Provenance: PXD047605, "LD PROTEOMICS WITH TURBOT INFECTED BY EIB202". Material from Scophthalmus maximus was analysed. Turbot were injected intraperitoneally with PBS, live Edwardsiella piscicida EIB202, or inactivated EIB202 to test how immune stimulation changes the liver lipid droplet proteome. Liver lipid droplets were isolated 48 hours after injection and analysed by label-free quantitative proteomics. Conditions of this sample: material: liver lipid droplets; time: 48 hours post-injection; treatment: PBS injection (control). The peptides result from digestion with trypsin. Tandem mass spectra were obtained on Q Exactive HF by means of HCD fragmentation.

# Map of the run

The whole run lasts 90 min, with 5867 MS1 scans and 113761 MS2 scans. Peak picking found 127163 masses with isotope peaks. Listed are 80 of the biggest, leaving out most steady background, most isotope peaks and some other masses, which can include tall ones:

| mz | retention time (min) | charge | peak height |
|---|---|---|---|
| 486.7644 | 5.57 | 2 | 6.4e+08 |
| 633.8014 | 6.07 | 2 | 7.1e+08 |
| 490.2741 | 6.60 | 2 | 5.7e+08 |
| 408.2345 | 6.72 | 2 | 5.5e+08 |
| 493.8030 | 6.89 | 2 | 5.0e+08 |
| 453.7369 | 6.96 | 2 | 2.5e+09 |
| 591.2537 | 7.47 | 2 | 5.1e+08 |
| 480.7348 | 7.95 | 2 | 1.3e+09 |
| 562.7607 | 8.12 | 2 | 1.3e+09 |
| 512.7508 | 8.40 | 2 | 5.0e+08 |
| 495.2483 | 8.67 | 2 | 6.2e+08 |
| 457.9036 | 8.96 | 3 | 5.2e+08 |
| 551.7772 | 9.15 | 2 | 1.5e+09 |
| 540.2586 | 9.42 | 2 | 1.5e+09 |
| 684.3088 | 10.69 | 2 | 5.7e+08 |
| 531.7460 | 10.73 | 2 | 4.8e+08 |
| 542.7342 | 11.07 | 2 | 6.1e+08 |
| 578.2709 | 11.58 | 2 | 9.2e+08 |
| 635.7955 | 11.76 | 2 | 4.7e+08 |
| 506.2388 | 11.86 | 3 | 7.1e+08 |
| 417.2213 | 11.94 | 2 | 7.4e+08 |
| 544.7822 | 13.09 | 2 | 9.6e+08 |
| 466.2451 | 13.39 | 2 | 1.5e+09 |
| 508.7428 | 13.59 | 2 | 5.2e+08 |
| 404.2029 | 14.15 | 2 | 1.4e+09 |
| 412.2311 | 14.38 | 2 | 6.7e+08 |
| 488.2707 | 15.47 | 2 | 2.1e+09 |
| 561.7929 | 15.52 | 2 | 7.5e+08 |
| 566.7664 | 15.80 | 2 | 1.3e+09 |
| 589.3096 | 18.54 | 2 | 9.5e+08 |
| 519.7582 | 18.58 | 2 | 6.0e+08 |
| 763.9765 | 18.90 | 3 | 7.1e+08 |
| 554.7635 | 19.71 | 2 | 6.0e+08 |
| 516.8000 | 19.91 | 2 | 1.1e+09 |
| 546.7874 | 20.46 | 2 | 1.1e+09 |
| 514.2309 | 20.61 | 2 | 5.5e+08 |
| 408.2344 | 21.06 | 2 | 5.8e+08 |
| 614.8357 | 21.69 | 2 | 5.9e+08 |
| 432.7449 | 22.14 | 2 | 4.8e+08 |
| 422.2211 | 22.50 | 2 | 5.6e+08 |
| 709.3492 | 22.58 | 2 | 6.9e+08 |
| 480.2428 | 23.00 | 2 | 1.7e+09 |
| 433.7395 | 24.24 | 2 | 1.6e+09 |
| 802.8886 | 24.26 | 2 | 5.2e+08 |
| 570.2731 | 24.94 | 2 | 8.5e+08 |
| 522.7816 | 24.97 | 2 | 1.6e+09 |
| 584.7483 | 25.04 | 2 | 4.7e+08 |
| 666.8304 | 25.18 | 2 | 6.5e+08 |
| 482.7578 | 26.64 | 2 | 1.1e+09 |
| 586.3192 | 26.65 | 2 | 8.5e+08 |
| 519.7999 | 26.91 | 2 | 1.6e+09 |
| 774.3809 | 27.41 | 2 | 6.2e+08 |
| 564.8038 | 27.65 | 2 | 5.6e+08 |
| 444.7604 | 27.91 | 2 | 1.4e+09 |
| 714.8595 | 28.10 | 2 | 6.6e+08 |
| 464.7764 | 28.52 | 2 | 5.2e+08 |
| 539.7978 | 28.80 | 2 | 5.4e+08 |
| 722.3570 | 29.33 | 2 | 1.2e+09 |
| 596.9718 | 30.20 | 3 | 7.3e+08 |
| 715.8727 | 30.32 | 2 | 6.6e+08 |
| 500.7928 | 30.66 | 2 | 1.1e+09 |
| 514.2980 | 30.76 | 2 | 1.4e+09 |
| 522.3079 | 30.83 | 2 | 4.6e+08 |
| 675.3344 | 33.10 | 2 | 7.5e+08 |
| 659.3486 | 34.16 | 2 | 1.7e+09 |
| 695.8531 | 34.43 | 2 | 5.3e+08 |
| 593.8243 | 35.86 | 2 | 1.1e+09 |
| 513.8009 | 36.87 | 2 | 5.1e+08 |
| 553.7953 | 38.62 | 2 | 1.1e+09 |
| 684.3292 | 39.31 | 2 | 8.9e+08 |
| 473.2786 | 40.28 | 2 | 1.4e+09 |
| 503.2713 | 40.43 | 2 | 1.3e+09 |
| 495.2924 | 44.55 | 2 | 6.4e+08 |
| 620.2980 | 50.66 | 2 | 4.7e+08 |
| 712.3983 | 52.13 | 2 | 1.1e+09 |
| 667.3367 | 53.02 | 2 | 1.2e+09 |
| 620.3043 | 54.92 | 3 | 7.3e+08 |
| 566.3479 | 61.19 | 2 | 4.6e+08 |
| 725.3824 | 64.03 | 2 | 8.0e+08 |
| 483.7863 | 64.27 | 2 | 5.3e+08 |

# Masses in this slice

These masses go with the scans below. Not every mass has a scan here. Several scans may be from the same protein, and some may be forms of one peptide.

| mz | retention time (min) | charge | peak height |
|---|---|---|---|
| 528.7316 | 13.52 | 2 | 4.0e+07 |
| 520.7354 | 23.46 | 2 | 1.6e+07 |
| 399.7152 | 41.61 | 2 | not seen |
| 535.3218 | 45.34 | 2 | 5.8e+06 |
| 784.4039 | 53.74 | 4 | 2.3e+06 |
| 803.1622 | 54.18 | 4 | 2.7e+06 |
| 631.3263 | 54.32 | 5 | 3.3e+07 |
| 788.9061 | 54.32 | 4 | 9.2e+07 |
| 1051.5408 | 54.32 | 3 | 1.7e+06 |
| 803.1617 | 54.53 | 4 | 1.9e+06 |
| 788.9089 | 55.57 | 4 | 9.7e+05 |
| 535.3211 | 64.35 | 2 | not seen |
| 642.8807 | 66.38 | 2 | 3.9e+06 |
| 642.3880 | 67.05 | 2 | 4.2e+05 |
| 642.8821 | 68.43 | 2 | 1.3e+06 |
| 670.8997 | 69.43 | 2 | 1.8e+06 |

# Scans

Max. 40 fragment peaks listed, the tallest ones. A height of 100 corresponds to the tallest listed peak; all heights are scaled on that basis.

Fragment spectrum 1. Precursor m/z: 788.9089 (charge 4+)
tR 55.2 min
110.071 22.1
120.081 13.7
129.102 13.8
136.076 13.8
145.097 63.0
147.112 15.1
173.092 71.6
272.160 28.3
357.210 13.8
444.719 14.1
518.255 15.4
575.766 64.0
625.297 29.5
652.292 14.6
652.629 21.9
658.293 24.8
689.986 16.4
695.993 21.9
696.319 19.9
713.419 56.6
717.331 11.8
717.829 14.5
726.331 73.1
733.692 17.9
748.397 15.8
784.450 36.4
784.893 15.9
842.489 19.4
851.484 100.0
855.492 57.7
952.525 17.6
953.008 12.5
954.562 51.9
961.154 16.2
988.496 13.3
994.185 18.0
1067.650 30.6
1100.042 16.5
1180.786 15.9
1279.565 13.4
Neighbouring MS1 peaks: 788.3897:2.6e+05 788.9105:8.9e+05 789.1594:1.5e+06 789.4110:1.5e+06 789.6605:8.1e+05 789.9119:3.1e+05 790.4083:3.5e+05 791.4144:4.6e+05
Putative IDs: {"TAVIDHHNFDVSDPGEHTLIVAAPENLLK": 0.99}
From: Dolichyl-diphosphooligosaccharide--protein glycosyltransferase 48 kDa subunit (ddost, A0A2U9BYS6)
Assigned peaks: 851.484 -> y_16 2+; 726.331 -> b_13 2+; 173.092 -> b_2; 575.766 -> b_10 2+; 145.097 -> a_2; 855.492 -> y_8; 713.419 -> y_6; 954.562 -> y_9; 784.450 -> y_7; 1067.650 -> y_10; 625.297 -> b_11 2+; 272.160 -> b_3; 658.293 -> b_18 3+; 110.071 -> H immonium; 695.993 -> b_19 3+; 994.185 -> y_27 3+; 733.692 -> b_20 3+; 1100.042 -> b_20 2+; 961.154 -> y_26 3+; 518.255 -> b_9 2+; 147.112 -> y_1; 717.829 -> b_13-NH3 2+; 444.719 -> b_8 2+; 357.210 -> y_6 2+; 129.102 -> y_1-H2O; 120.081 -> F immonium; 717.331 -> b_13-H2O 2+

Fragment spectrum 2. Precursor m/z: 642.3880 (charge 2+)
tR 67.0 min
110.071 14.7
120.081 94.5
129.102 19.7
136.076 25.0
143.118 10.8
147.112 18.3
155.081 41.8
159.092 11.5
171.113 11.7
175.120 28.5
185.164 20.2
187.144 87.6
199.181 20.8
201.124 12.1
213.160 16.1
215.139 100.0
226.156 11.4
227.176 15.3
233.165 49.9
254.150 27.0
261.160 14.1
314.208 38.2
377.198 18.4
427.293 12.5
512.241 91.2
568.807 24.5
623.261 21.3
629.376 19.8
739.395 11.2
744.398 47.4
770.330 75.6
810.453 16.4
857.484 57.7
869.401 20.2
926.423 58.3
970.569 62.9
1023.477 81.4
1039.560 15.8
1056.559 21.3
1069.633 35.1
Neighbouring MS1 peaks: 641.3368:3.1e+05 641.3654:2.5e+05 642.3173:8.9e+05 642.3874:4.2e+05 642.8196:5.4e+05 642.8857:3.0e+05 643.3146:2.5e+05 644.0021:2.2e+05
Putative IDs: {"TLVLLDNLNIR": 0.99}
From: Dolichyl-diphosphooligosaccharide--protein glycosyltransferase 48 kDa subunit (ddost, A0A2U9BYS6)
Assigned peaks: 215.139 -> b_2; 187.144 -> a_2; 970.569 -> y_8; 857.484 -> y_7; 744.398 -> y_6; 314.208 -> b_3; 1069.633 -> y_9; 175.120 -> y_1; 629.376 -> y_5; 427.293 -> b_4
Probably co-isolated: FLPGVFMDAMR (2+, m/z 642.32): 261.160 -> b_2; 377.198 -> y_3; 623.261 -> y_5; 770.330 -> y_6; 869.401 -> y_7; 926.423 -> y_8; 1023.477 -> y_9

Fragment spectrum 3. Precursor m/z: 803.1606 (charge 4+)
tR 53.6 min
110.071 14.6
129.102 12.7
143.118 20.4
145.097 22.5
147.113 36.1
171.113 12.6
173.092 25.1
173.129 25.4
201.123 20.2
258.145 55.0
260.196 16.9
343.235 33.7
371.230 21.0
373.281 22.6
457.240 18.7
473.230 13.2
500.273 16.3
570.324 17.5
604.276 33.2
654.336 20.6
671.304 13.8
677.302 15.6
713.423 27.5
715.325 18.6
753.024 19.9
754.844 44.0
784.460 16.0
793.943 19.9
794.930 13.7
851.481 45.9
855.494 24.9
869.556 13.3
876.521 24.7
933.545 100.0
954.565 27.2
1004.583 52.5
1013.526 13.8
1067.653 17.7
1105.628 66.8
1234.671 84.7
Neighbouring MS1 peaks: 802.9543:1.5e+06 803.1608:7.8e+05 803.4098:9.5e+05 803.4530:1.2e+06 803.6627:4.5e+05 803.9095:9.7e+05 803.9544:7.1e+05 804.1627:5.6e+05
Putative IDs: {"TAVIDH[Carbamidomethyl]HNFDVSDPGEHTLIVAAPENLLK": 0.35, "TAVIDHH[Carbamidomethyl]NFDVSDPGEHTLIVAAPENLLK": 0.35}
The fragments leave the site open.
From: Dolichyl-diphosphooligosaccharide--protein glycosyltransferase 48 kDa subunit (ddost, A0A2U9BYS6), if the peptide is right
Assigned peaks, assuming the first: 851.481 -> y_16 2+; 754.844 -> b_13 2+; 147.113 -> y_1; 604.276 -> b_10 2+; 713.423 -> y_6; 954.565 -> y_9; 173.092 -> b_2; 855.494 -> y_8; 373.281 -> y_3; 145.097 -> a_2; 793.943 -> y_15-H2O 2+; 1067.653 -> y_10; 260.196 -> y_2; 500.273 -> b_5; 784.460 -> y_7; 677.302 -> b_18 3+; 110.071 -> H immonium; 473.230 -> b_8 2+; 129.102 -> y_1-H2O

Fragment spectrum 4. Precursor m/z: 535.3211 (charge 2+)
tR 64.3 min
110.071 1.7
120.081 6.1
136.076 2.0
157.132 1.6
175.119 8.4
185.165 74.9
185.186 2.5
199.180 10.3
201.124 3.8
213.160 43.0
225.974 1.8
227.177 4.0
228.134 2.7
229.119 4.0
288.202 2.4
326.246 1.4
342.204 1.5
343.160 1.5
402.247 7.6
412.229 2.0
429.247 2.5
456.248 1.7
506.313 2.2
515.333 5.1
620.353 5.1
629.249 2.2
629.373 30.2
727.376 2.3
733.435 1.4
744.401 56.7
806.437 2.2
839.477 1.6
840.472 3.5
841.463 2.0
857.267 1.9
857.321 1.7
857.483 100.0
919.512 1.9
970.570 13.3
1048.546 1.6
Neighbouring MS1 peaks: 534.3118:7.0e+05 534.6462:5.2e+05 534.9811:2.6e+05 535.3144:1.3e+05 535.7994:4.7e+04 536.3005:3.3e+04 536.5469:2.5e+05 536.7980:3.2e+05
Against scan 2, the neutral mass is about 214.13 Da lighter. Shared peaks include scan 2's y_1, y_5, y_6, y_7 and y_8. Shifted by that mass: scan 2's b_4 to 213.160 (b_2 here).
Putative IDs: {"VLLDNLNIR": 0.99}
From: Dolichyl-diphosphooligosaccharide--protein glycosyltransferase 48 kDa subunit (ddost, A0A2U9BYS6)
Assigned peaks: 857.483 -> y_7; 185.165 -> a_2; 744.401 -> y_6; 213.160 -> b_2; 629.373 -> y_5; 970.570 -> y_8; 199.180 -> LL-CO internal; 175.119 -> y_1; 402.247 -> y_3; 515.333 -> y_4; 227.177 -> LL internal; 229.119 -> LD internal; 201.124 -> LD-CO internal; 228.134 -> NL internal; 429.247 -> y_7 2+; 288.202 -> y_2; 727.376 -> y_6-NH3; 456.248 -> LLDN internal; 839.477 -> y_7-H2O; 343.160 -> LDN internal; 342.204 -> LLD internal; 326.246 -> b_3

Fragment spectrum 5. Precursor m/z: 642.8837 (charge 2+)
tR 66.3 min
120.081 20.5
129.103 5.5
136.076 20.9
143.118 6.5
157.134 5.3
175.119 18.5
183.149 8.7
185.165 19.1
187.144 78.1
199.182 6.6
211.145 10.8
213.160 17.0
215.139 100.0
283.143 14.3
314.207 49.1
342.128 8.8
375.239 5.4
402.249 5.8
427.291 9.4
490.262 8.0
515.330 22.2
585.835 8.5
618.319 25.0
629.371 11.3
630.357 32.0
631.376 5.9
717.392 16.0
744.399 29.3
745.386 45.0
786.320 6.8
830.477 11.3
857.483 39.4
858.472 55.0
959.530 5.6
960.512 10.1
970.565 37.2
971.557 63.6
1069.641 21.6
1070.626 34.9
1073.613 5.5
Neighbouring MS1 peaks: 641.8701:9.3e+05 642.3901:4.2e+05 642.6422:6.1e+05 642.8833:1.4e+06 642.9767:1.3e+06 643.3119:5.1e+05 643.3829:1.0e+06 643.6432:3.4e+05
Against scan 2, this peptide measures about 0.99 Da heavier. Shared peaks include scan 2's b_2, b_3, b_4 and y_1. Moved by the same mass: scan 2's y_5 to 630.357, y_6 to 745.386, y_7 to 858.472, y_8 to 971.557, y_9 to 1070.626.
Putative IDs: {"TLVLLDN[Deamidated]LNIR": 0.95}
From: Dolichyl-diphosphooligosaccharide--protein glycosyltransferase 48 kDa subunit (ddost, A0A2U9BYS6)
Assigned peaks: 215.139 -> b_2; 187.144 -> a_2; 971.557 -> y_8; 858.472 -> y_7; 314.207 -> b_3; 745.386 -> y_6; 1070.626 -> y_9; 630.357 -> y_5; 515.330 -> y_4; 185.165 -> LV-CO internal; 175.119 -> y_1; 213.160 -> LV internal; 427.291 -> b_4; 402.249 -> y_3

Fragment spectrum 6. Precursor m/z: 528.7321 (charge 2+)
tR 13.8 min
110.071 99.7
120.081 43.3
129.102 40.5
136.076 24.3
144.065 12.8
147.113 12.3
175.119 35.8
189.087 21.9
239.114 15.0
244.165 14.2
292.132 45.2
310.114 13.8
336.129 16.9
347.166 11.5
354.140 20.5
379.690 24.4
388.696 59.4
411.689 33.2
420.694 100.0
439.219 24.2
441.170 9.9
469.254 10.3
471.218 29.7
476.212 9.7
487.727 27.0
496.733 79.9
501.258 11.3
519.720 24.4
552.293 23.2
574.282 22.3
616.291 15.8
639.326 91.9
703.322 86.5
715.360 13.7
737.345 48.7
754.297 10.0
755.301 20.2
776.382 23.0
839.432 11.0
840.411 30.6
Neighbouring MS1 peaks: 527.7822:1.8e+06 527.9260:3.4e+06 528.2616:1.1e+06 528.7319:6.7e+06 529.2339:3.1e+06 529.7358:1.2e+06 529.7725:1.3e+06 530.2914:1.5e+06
Putative IDs: {"DTHSM[Oxidation]FFR": 0.99}
From: Dolichyl-diphosphooligosaccharide--protein glycosyltransferase 48 kDa subunit (ddost, A0A2U9BYS6)
Assigned peaks: 420.694 -> y_6 2+; 110.071 -> H immonium; 639.326 -> y_5-CH4SO; 703.322 -> y_5; 496.733 -> prec-CH4SO 2+; 388.696 -> y_6-CH4SO 2+; 120.081 -> F immonium; 175.119 -> y_1; 411.689 -> y_6-H2O 2+; 471.218 -> y_7 2+; 439.219 -> y_7-CH4SO 2+; 552.293 -> y_4-CH4SO; 776.382 -> y_6-CH4SO; 189.087 -> a_2; 354.140 -> b_3; 336.129 -> b_3-H2O; 616.291 -> y_4; 239.114 -> TH internal; 469.254 -> y_3; 441.170 -> b_4

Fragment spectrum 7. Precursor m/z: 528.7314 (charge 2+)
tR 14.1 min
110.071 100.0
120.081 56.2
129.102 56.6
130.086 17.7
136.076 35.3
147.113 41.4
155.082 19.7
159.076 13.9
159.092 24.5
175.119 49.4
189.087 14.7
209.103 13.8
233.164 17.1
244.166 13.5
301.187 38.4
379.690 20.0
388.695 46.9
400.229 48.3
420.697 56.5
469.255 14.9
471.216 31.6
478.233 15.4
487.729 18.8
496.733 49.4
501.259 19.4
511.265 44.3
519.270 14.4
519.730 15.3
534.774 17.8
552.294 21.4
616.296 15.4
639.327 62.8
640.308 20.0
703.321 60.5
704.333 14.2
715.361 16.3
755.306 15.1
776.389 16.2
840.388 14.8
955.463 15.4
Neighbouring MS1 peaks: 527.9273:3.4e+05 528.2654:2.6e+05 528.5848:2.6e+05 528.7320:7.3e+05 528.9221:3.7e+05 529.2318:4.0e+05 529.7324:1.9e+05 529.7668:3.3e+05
The same precursor as scan 6 and at about the same time. Shared peaks include that scan's y_1, y_3, y_4, y_5, y_6 2+ and y_7 2+.
Putative IDs: {"DTHSM[Oxidation]FFR": 0.99}
From: Dolichyl-diphosphooligosaccharide--protein glycosyltransferase 48 kDa subunit (ddost, A0A2U9BYS6)
Assigned peaks: 110.071 -> H immonium; 639.327 -> y_5-CH4SO; 703.321 -> y_5; 420.697 -> y_6 2+; 120.081 -> F immonium; 175.119 -> y_1; 496.733 -> prec-CH4SO 2+; 388.695 -> y_6-CH4SO 2+; 471.216 -> y_7 2+; 552.294 -> y_4-CH4SO; 776.389 -> y_6-CH4SO; 616.296 -> y_4; 519.730 -> prec-H2O 2+; 469.255 -> y_3; 840.388 -> y_6; 189.087 -> a_2

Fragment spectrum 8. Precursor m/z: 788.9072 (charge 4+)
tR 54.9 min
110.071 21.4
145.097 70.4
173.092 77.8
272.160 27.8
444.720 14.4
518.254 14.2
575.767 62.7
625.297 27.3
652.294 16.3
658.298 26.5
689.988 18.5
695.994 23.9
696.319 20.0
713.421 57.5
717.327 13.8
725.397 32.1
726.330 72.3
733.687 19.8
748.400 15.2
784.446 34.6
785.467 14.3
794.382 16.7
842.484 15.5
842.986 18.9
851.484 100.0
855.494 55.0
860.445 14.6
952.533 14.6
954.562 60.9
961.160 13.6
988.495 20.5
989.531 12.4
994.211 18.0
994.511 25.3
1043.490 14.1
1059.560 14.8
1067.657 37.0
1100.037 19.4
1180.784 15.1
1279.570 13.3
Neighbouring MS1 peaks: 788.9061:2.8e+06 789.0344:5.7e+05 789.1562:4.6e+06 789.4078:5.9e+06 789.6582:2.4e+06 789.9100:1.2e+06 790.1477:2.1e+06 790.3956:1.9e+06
The same precursor as scan 1 and at about the same time. Recurring here: that scan's b_20 2+, b_20 3+, y_6, y_8, y_9, y_10, y_16 2+ and y_26 3+.
Putative IDs: {"TAVIDHHNFDVSDPGEHTLIVAAPENLLK": 0.90}
From: Dolichyl-diphosphooligosaccharide--protein glycosyltransferase 48 kDa subunit (ddost, A0A2U9BYS6)
Assigned peaks: 851.484 -> y_16 2+; 173.092 -> b_2; 726.330 -> b_13 2+; 145.097 -> a_2; 575.767 -> b_10 2+; 954.562 -> y_9; 713.421 -> y_6; 855.494 -> y_8; 1067.657 -> y_10; 272.160 -> b_3; 625.297 -> b_11 2+; 658.298 -> b_18 3+; 695.994 -> b_19 3+; 110.071 -> H immonium; 733.687 -> b_20 3+; 1100.037 -> b_20 2+; 842.986 -> y_16-H2O 2+ M+1; 842.484 -> y_16-H2O 2+; 1059.560 -> y_20 2+; 444.720 -> b_8 2+; 518.254 -> b_9 2+; 1043.490 -> b_19 2+; 717.327 -> b_13-H2O 2+; 961.160 -> y_26 3+

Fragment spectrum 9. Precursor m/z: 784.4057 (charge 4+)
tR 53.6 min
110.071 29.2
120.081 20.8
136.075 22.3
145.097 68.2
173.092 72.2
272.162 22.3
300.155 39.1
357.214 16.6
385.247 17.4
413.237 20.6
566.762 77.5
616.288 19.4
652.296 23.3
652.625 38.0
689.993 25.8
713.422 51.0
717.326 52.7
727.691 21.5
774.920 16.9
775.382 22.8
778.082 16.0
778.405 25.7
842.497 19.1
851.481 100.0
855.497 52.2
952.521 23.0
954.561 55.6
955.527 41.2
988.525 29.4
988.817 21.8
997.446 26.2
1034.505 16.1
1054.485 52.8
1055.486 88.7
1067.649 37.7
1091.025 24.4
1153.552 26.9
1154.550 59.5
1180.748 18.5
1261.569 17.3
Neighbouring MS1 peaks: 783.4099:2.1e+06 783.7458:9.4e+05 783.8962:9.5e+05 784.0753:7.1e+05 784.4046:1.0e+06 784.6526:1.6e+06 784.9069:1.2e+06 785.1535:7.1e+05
Putative IDs: {"TAVID[Dehydrated]HHNFDVSDPGEHTLIVAAPENLLK": 0.20, "TAVIDHHNFD[Dehydrated]VSDPGEHTLIVAAPENLLK": 0.20}
The fragments leave the site open.
From: Dolichyl-diphosphooligosaccharide--protein glycosyltransferase 48 kDa subunit (ddost, A0A2U9BYS6), if the peptide is right
Assigned peaks, assuming the first: 851.481 -> y_16 2+; 566.762 -> b_10 2+; 173.092 -> b_2; 145.097 -> a_2; 954.561 -> y_9; 717.326 -> b_13 2+; 855.497 -> y_8; 713.422 -> y_6; 652.625 -> b_18 3+ M+1; 1067.649 -> y_10; 110.071 -> H immonium; 689.993 -> b_19 3+; 1091.025 -> b_20 2+; 652.296 -> b_18 3+; 952.521 -> y_18 2+; 272.162 -> b_3; 727.691 -> b_20 3+; 120.081 -> F immonium; 616.288 -> b_11 2+; 1180.748 -> y_11; 385.247 -> b_4; 357.214 -> y_6 2+

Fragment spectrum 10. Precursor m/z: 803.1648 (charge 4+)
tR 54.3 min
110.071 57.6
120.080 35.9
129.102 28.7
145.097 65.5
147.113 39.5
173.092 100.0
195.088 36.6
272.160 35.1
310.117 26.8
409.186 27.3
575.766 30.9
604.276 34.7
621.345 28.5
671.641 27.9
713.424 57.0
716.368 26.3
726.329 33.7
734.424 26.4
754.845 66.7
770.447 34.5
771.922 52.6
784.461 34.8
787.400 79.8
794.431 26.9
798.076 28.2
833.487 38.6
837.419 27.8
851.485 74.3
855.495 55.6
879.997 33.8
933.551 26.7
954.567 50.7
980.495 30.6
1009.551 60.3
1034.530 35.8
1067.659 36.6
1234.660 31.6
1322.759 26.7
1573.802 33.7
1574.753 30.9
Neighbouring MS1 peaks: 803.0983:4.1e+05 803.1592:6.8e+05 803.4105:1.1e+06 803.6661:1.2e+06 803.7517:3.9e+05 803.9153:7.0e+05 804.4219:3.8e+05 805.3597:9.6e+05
Putative IDs: {"TAVIDH[Carbamidomethyl]HNFDVSDPGEHTLIVAAPENLLK": 0.15, "TAVIDHH[Carbamidomethyl]NFDVSDPGEHTLIVAAPENLLK": 0.15}
The fragments leave the site open.
From: Dolichyl-diphosphooligosaccharide--protein glycosyltransferase 48 kDa subunit (ddost, A0A2U9BYS6), if the peptide is right
Assigned peaks, assuming the first: 173.092 -> b_2; 851.485 -> y_16 2+; 754.845 -> b_13 2+; 145.097 -> a_2; 110.071 -> H immonium; 713.424 -> y_6; 855.495 -> y_8; 954.567 -> y_9; 147.113 -> y_1; 1067.659 -> y_10; 120.080 -> F immonium; 272.160 -> b_3; 784.461 -> y_7; 604.276 -> b_10 2+; 129.102 -> y_1-H2O; 794.431 -> y_15-NH3 2+; 310.117 -> DH[Carbamidomethyl] internal

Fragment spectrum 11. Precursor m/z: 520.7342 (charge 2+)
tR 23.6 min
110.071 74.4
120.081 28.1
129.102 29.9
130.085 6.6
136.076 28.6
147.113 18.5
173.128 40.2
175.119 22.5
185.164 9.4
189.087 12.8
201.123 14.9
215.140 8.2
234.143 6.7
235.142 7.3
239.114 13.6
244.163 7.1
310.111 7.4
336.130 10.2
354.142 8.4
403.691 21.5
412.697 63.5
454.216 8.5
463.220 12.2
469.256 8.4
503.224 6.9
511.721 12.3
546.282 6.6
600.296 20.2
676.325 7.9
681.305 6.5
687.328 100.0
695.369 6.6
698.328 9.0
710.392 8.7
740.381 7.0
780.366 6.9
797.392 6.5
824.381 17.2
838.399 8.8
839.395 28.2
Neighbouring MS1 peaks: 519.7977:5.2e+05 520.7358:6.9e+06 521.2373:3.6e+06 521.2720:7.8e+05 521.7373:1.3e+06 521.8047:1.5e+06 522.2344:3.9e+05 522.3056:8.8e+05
Compared with scan 7, the neutral mass is about 15.99 Da lighter. Shared peaks include scan 7's y_1 and y_3. Shifted by that mass, divided by the ion's charge: scan 7's y_4 to 600.296, y_5 to 687.328, y_6 to 824.381, y_6 2+ to 412.697, y_7 2+ to 463.220.
Putative IDs: {"DTHSMFFR": 0.99}
From: Dolichyl-diphosphooligosaccharide--protein glycosyltransferase 48 kDa subunit (ddost, A0A2U9BYS6)
Assigned peaks: 687.328 -> y_5; 110.071 -> H immonium; 412.697 -> y_6 2+; 120.081 -> F immonium; 175.119 -> y_1; 403.691 -> y_6-H2O 2+; 600.296 -> y_4; 824.381 -> y_6; 239.114 -> TH internal; 189.087 -> a_2; 463.220 -> y_7 2+; 336.130 -> b_3-H2O; 454.216 -> y_7-H2O 2+; 469.256 -> y_3; 354.142 -> b_3

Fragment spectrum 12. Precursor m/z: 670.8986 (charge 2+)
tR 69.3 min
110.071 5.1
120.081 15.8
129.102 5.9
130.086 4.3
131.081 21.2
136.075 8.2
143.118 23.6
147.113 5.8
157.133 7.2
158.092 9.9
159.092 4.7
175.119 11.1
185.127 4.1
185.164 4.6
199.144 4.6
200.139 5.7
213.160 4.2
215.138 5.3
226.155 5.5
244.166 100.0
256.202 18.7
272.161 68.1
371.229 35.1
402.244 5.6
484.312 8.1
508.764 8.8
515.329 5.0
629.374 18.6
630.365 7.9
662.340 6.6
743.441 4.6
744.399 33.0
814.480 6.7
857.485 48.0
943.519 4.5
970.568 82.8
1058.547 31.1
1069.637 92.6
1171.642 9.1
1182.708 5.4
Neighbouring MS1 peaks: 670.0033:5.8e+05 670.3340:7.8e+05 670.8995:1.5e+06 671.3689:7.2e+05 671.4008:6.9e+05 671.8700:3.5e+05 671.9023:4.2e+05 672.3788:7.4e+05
Against scan 2, the neutral mass is about 57.02 Da heavier. The peaks in common include scan 2's y_1, y_5, y_6, y_7, y_8 and y_9. Moved by the same mass: scan 2's b_2 to 272.161, b_3 to 371.229, b_4 to 484.312.
Putative IDs: {"[Carbamidomethyl]-TLVLLDNLNIR": 0.65}
From: Dolichyl-diphosphooligosaccharide--protein glycosyltransferase 48 kDa subunit (ddost, A0A2U9BYS6), if the peptide is right
Assigned peaks: 244.166 -> a_2; 1069.637 -> y_9; 970.568 -> y_8; 272.161 -> b_2; 857.485 -> y_7; 371.229 -> b_3; 744.399 -> y_6; 131.081 -> a_1; 629.374 -> y_5; 175.119 -> y_1; 158.092 -> y_1-NH3; 484.312 -> b_4; 402.244 -> y_3; 515.329 -> y_4; 185.164 -> LV-CO internal; 213.160 -> LV internal

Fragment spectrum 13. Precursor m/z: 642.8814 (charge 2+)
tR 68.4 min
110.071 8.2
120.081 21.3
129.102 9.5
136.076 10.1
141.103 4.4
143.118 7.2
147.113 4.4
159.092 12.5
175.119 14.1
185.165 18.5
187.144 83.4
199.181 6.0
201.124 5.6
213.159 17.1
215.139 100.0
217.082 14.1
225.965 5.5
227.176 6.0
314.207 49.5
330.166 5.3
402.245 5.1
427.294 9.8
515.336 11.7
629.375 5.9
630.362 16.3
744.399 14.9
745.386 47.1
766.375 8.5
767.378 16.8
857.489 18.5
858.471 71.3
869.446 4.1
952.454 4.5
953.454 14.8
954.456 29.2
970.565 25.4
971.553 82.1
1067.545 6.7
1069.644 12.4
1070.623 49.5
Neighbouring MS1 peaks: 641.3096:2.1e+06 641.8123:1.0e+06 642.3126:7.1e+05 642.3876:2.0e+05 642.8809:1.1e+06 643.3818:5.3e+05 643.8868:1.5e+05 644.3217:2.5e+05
The same precursor as scan 5, but 2 min later. Recurring here: that scan's y_1, y_3, y_4, y_5, y_6, y_7, y_8 and y_9.
Putative IDs: {"TLVLLDN[Deamidated]LNIR": 0.95}
From: Dolichyl-diphosphooligosaccharide--protein glycosyltransferase 48 kDa subunit (ddost, A0A2U9BYS6)
Assigned peaks: 215.139 -> b_2; 187.144 -> a_2; 971.553 -> y_8; 858.471 -> y_7; 314.207 -> b_3; 1070.623 -> y_9; 745.386 -> y_6; 185.165 -> LV-CO internal; 213.159 -> LV internal; 630.362 -> y_5; 175.119 -> y_1; 515.336 -> y_4; 427.294 -> b_4; 199.181 -> LL-CO internal; 227.176 -> LL internal; 402.245 -> y_3

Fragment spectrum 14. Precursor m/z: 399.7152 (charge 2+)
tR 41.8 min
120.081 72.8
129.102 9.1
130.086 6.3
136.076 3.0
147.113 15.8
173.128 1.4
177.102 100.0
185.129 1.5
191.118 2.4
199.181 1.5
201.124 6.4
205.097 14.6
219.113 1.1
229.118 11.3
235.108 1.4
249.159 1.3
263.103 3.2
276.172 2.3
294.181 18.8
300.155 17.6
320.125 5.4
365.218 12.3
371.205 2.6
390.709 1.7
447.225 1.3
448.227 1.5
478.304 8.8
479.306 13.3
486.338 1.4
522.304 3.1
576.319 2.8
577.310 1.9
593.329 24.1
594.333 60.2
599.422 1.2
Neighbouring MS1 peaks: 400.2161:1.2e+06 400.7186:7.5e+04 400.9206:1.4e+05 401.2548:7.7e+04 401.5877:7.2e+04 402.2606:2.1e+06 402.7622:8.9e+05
Putative IDs: {"GFDLAFK at M+1": 0.98}
From: Dolichyl-diphosphooligosaccharide--protein glycosyltransferase 48 kDa subunit (ddost, A0A2U9BYS6)
Assigned peaks: 177.102 -> a_2; 120.081 -> F immonium; 594.333 -> y_5 M+1; 593.329 -> y_5; 294.181 -> y_2; 300.155 -> DLA internal; 147.113 -> y_1; 205.097 -> b_2; 365.218 -> y_3; 229.118 -> DL internal; 129.102 -> y_1-H2O; 478.304 -> y_4; 201.124 -> DL-CO internal; 130.086 -> y_1-NH3; 320.125 -> b_3; 263.103 -> FD internal; 191.118 -> AF-CO internal; 276.172 -> y_2-H2O; 185.129 -> LA internal; 235.108 -> FD-CO internal; 447.225 -> FDLA internal; 219.113 -> AF internal

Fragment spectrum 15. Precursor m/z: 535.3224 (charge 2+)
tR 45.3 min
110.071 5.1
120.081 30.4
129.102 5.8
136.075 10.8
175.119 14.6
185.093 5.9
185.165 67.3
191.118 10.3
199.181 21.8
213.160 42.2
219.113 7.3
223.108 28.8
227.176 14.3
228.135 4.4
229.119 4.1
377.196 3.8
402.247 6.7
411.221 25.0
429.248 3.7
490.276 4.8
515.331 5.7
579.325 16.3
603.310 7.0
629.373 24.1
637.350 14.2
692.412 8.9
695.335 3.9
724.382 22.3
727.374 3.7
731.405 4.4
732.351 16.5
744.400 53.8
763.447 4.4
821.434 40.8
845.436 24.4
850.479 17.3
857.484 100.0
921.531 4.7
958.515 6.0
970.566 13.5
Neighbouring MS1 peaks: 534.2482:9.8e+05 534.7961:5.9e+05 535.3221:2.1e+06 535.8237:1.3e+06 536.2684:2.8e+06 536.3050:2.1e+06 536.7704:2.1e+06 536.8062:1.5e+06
Same precursor as scan 4, but 19 min earlier. Shared peaks include that scan's y_1, y_3, y_4, y_5, y_6, y_7, y_7 2+ and y_8.
Putative IDs: {"VLLDNLNIR": 0.99}
From: Dolichyl-diphosphooligosaccharide--protein glycosyltransferase 48 kDa subunit (ddost, A0A2U9BYS6)
Assigned peaks: 857.484 -> y_7; 185.165 -> a_2; 744.400 -> y_6; 213.160 -> b_2; 629.373 -> y_5; 199.181 -> LL-CO internal; 175.119 -> y_1; 227.176 -> LL internal; 970.566 -> y_8; 402.247 -> y_3; 515.331 -> y_4; 228.135 -> NL internal; 229.119 -> LD internal; 429.248 -> y_7 2+; 727.374 -> y_6-NH3

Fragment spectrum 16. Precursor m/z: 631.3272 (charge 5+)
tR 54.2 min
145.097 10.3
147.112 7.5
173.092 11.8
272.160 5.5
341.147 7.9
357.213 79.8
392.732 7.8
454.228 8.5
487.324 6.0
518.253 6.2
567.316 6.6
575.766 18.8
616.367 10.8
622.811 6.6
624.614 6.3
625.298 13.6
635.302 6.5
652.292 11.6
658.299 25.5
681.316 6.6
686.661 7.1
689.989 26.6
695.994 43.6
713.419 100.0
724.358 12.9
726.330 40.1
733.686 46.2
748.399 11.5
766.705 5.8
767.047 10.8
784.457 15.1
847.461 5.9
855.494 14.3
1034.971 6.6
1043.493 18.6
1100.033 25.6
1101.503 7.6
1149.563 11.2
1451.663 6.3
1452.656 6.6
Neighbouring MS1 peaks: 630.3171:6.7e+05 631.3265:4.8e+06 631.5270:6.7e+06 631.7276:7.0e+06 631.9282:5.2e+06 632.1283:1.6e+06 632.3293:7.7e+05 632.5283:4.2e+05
The same neutral mass as scan 8, in a different charge state. Shared peaks include that scan's b_13 2+, b_18 3+, b_19 2+, b_19 3+, b_20 2+, b_20 3+, y_6 and y_8.
Putative IDs: {"TAVIDHHNFDVSDPGEHTLIVAAPENLLK": 0.99}
From: Dolichyl-diphosphooligosaccharide--protein glycosyltransferase 48 kDa subunit (ddost, A0A2U9BYS6)
Assigned peaks: 713.419 -> y_6; 357.213 -> y_6 2+; 733.686 -> b_20 3+; 695.994 -> b_19 3+; 726.330 -> b_13 2+; 1100.033 -> b_20 2+; 658.299 -> b_18 3+; 575.766 -> b_10 2+; 1043.493 -> b_19 2+; 784.457 -> y_7; 855.494 -> y_8; 625.298 -> b_11 2+; 173.092 -> b_2; 1149.563 -> b_21 2+; 616.367 -> y_5; 145.097 -> a_2; 454.228 -> PENL internal; 341.147 -> PEN internal; 392.732 -> y_7 2+; 147.112 -> y_1; 1034.971 -> b_19-NH3 2+; 567.316 -> PENLL internal; 1452.656 -> b_13 M+1; 1451.663 -> b_13; 624.614 -> b_17 3+; 518.253 -> b_9 2+; 487.324 -> y_4; 766.705 -> b_21 3+; 272.160 -> b_3

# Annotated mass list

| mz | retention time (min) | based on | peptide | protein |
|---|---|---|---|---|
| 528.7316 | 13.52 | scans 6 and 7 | DTHSM[Oxidation]FFR | ddost |
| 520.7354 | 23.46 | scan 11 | DTHSMFFR | ddost |
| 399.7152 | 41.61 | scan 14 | GFDLAFK at M+1 | ddost |
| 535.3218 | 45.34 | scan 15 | VLLDNLNIR | ddost |
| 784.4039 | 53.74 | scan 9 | TAVID[Dehydrated]HHNFDVSDPGEHTLIVAAPENLLK (only a guess) | ddost, if the peptide is right |
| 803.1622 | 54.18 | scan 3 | TAVIDH[Carbamidomethyl]HNFDVSDPGEHTLIVAAPENLLK (only a guess) | ddost, if the peptide is right |
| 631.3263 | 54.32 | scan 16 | TAVIDHHNFDVSDPGEHTLIVAAPENLLK | ddost |
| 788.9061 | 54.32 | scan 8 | TAVIDHHNFDVSDPGEHTLIVAAPENLLK | ddost |
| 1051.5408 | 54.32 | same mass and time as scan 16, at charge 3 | TAVIDHHNFDVSDPGEHTLIVAAPENLLK | ddost |
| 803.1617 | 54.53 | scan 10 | TAVIDH[Carbamidomethyl]HNFDVSDPGEHTLIVAAPENLLK (only a guess) | ddost, if the peptide is right |
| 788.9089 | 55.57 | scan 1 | TAVIDHHNFDVSDPGEHTLIVAAPENLLK | ddost |
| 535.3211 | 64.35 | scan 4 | VLLDNLNIR | ddost |
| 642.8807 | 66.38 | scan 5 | TLVLLDN[Deamidated]LNIR | ddost |
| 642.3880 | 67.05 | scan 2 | TLVLLDNLNIR | ddost |
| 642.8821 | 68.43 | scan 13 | TLVLLDN[Deamidated]LNIR | ddost |
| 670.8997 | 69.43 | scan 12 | [Carbamidomethyl]-TLVLLDNLNIR (uncertain) | ddost, if the peptide is right |

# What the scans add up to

- Scans 1, 2, 4, 5, 6, 7, 8, 11, 13, 14, 15 and 16: 5 peptides of Dolichyl-diphosphooligosaccharide--protein glycosyltransferase 48 kDa subunit (ddost, A0A2U9BYS6). These scans cover residues 57-75, 81-87 and 164-192 of its 466 residues. Scans 3, 9, 10 and 12 may belong here too.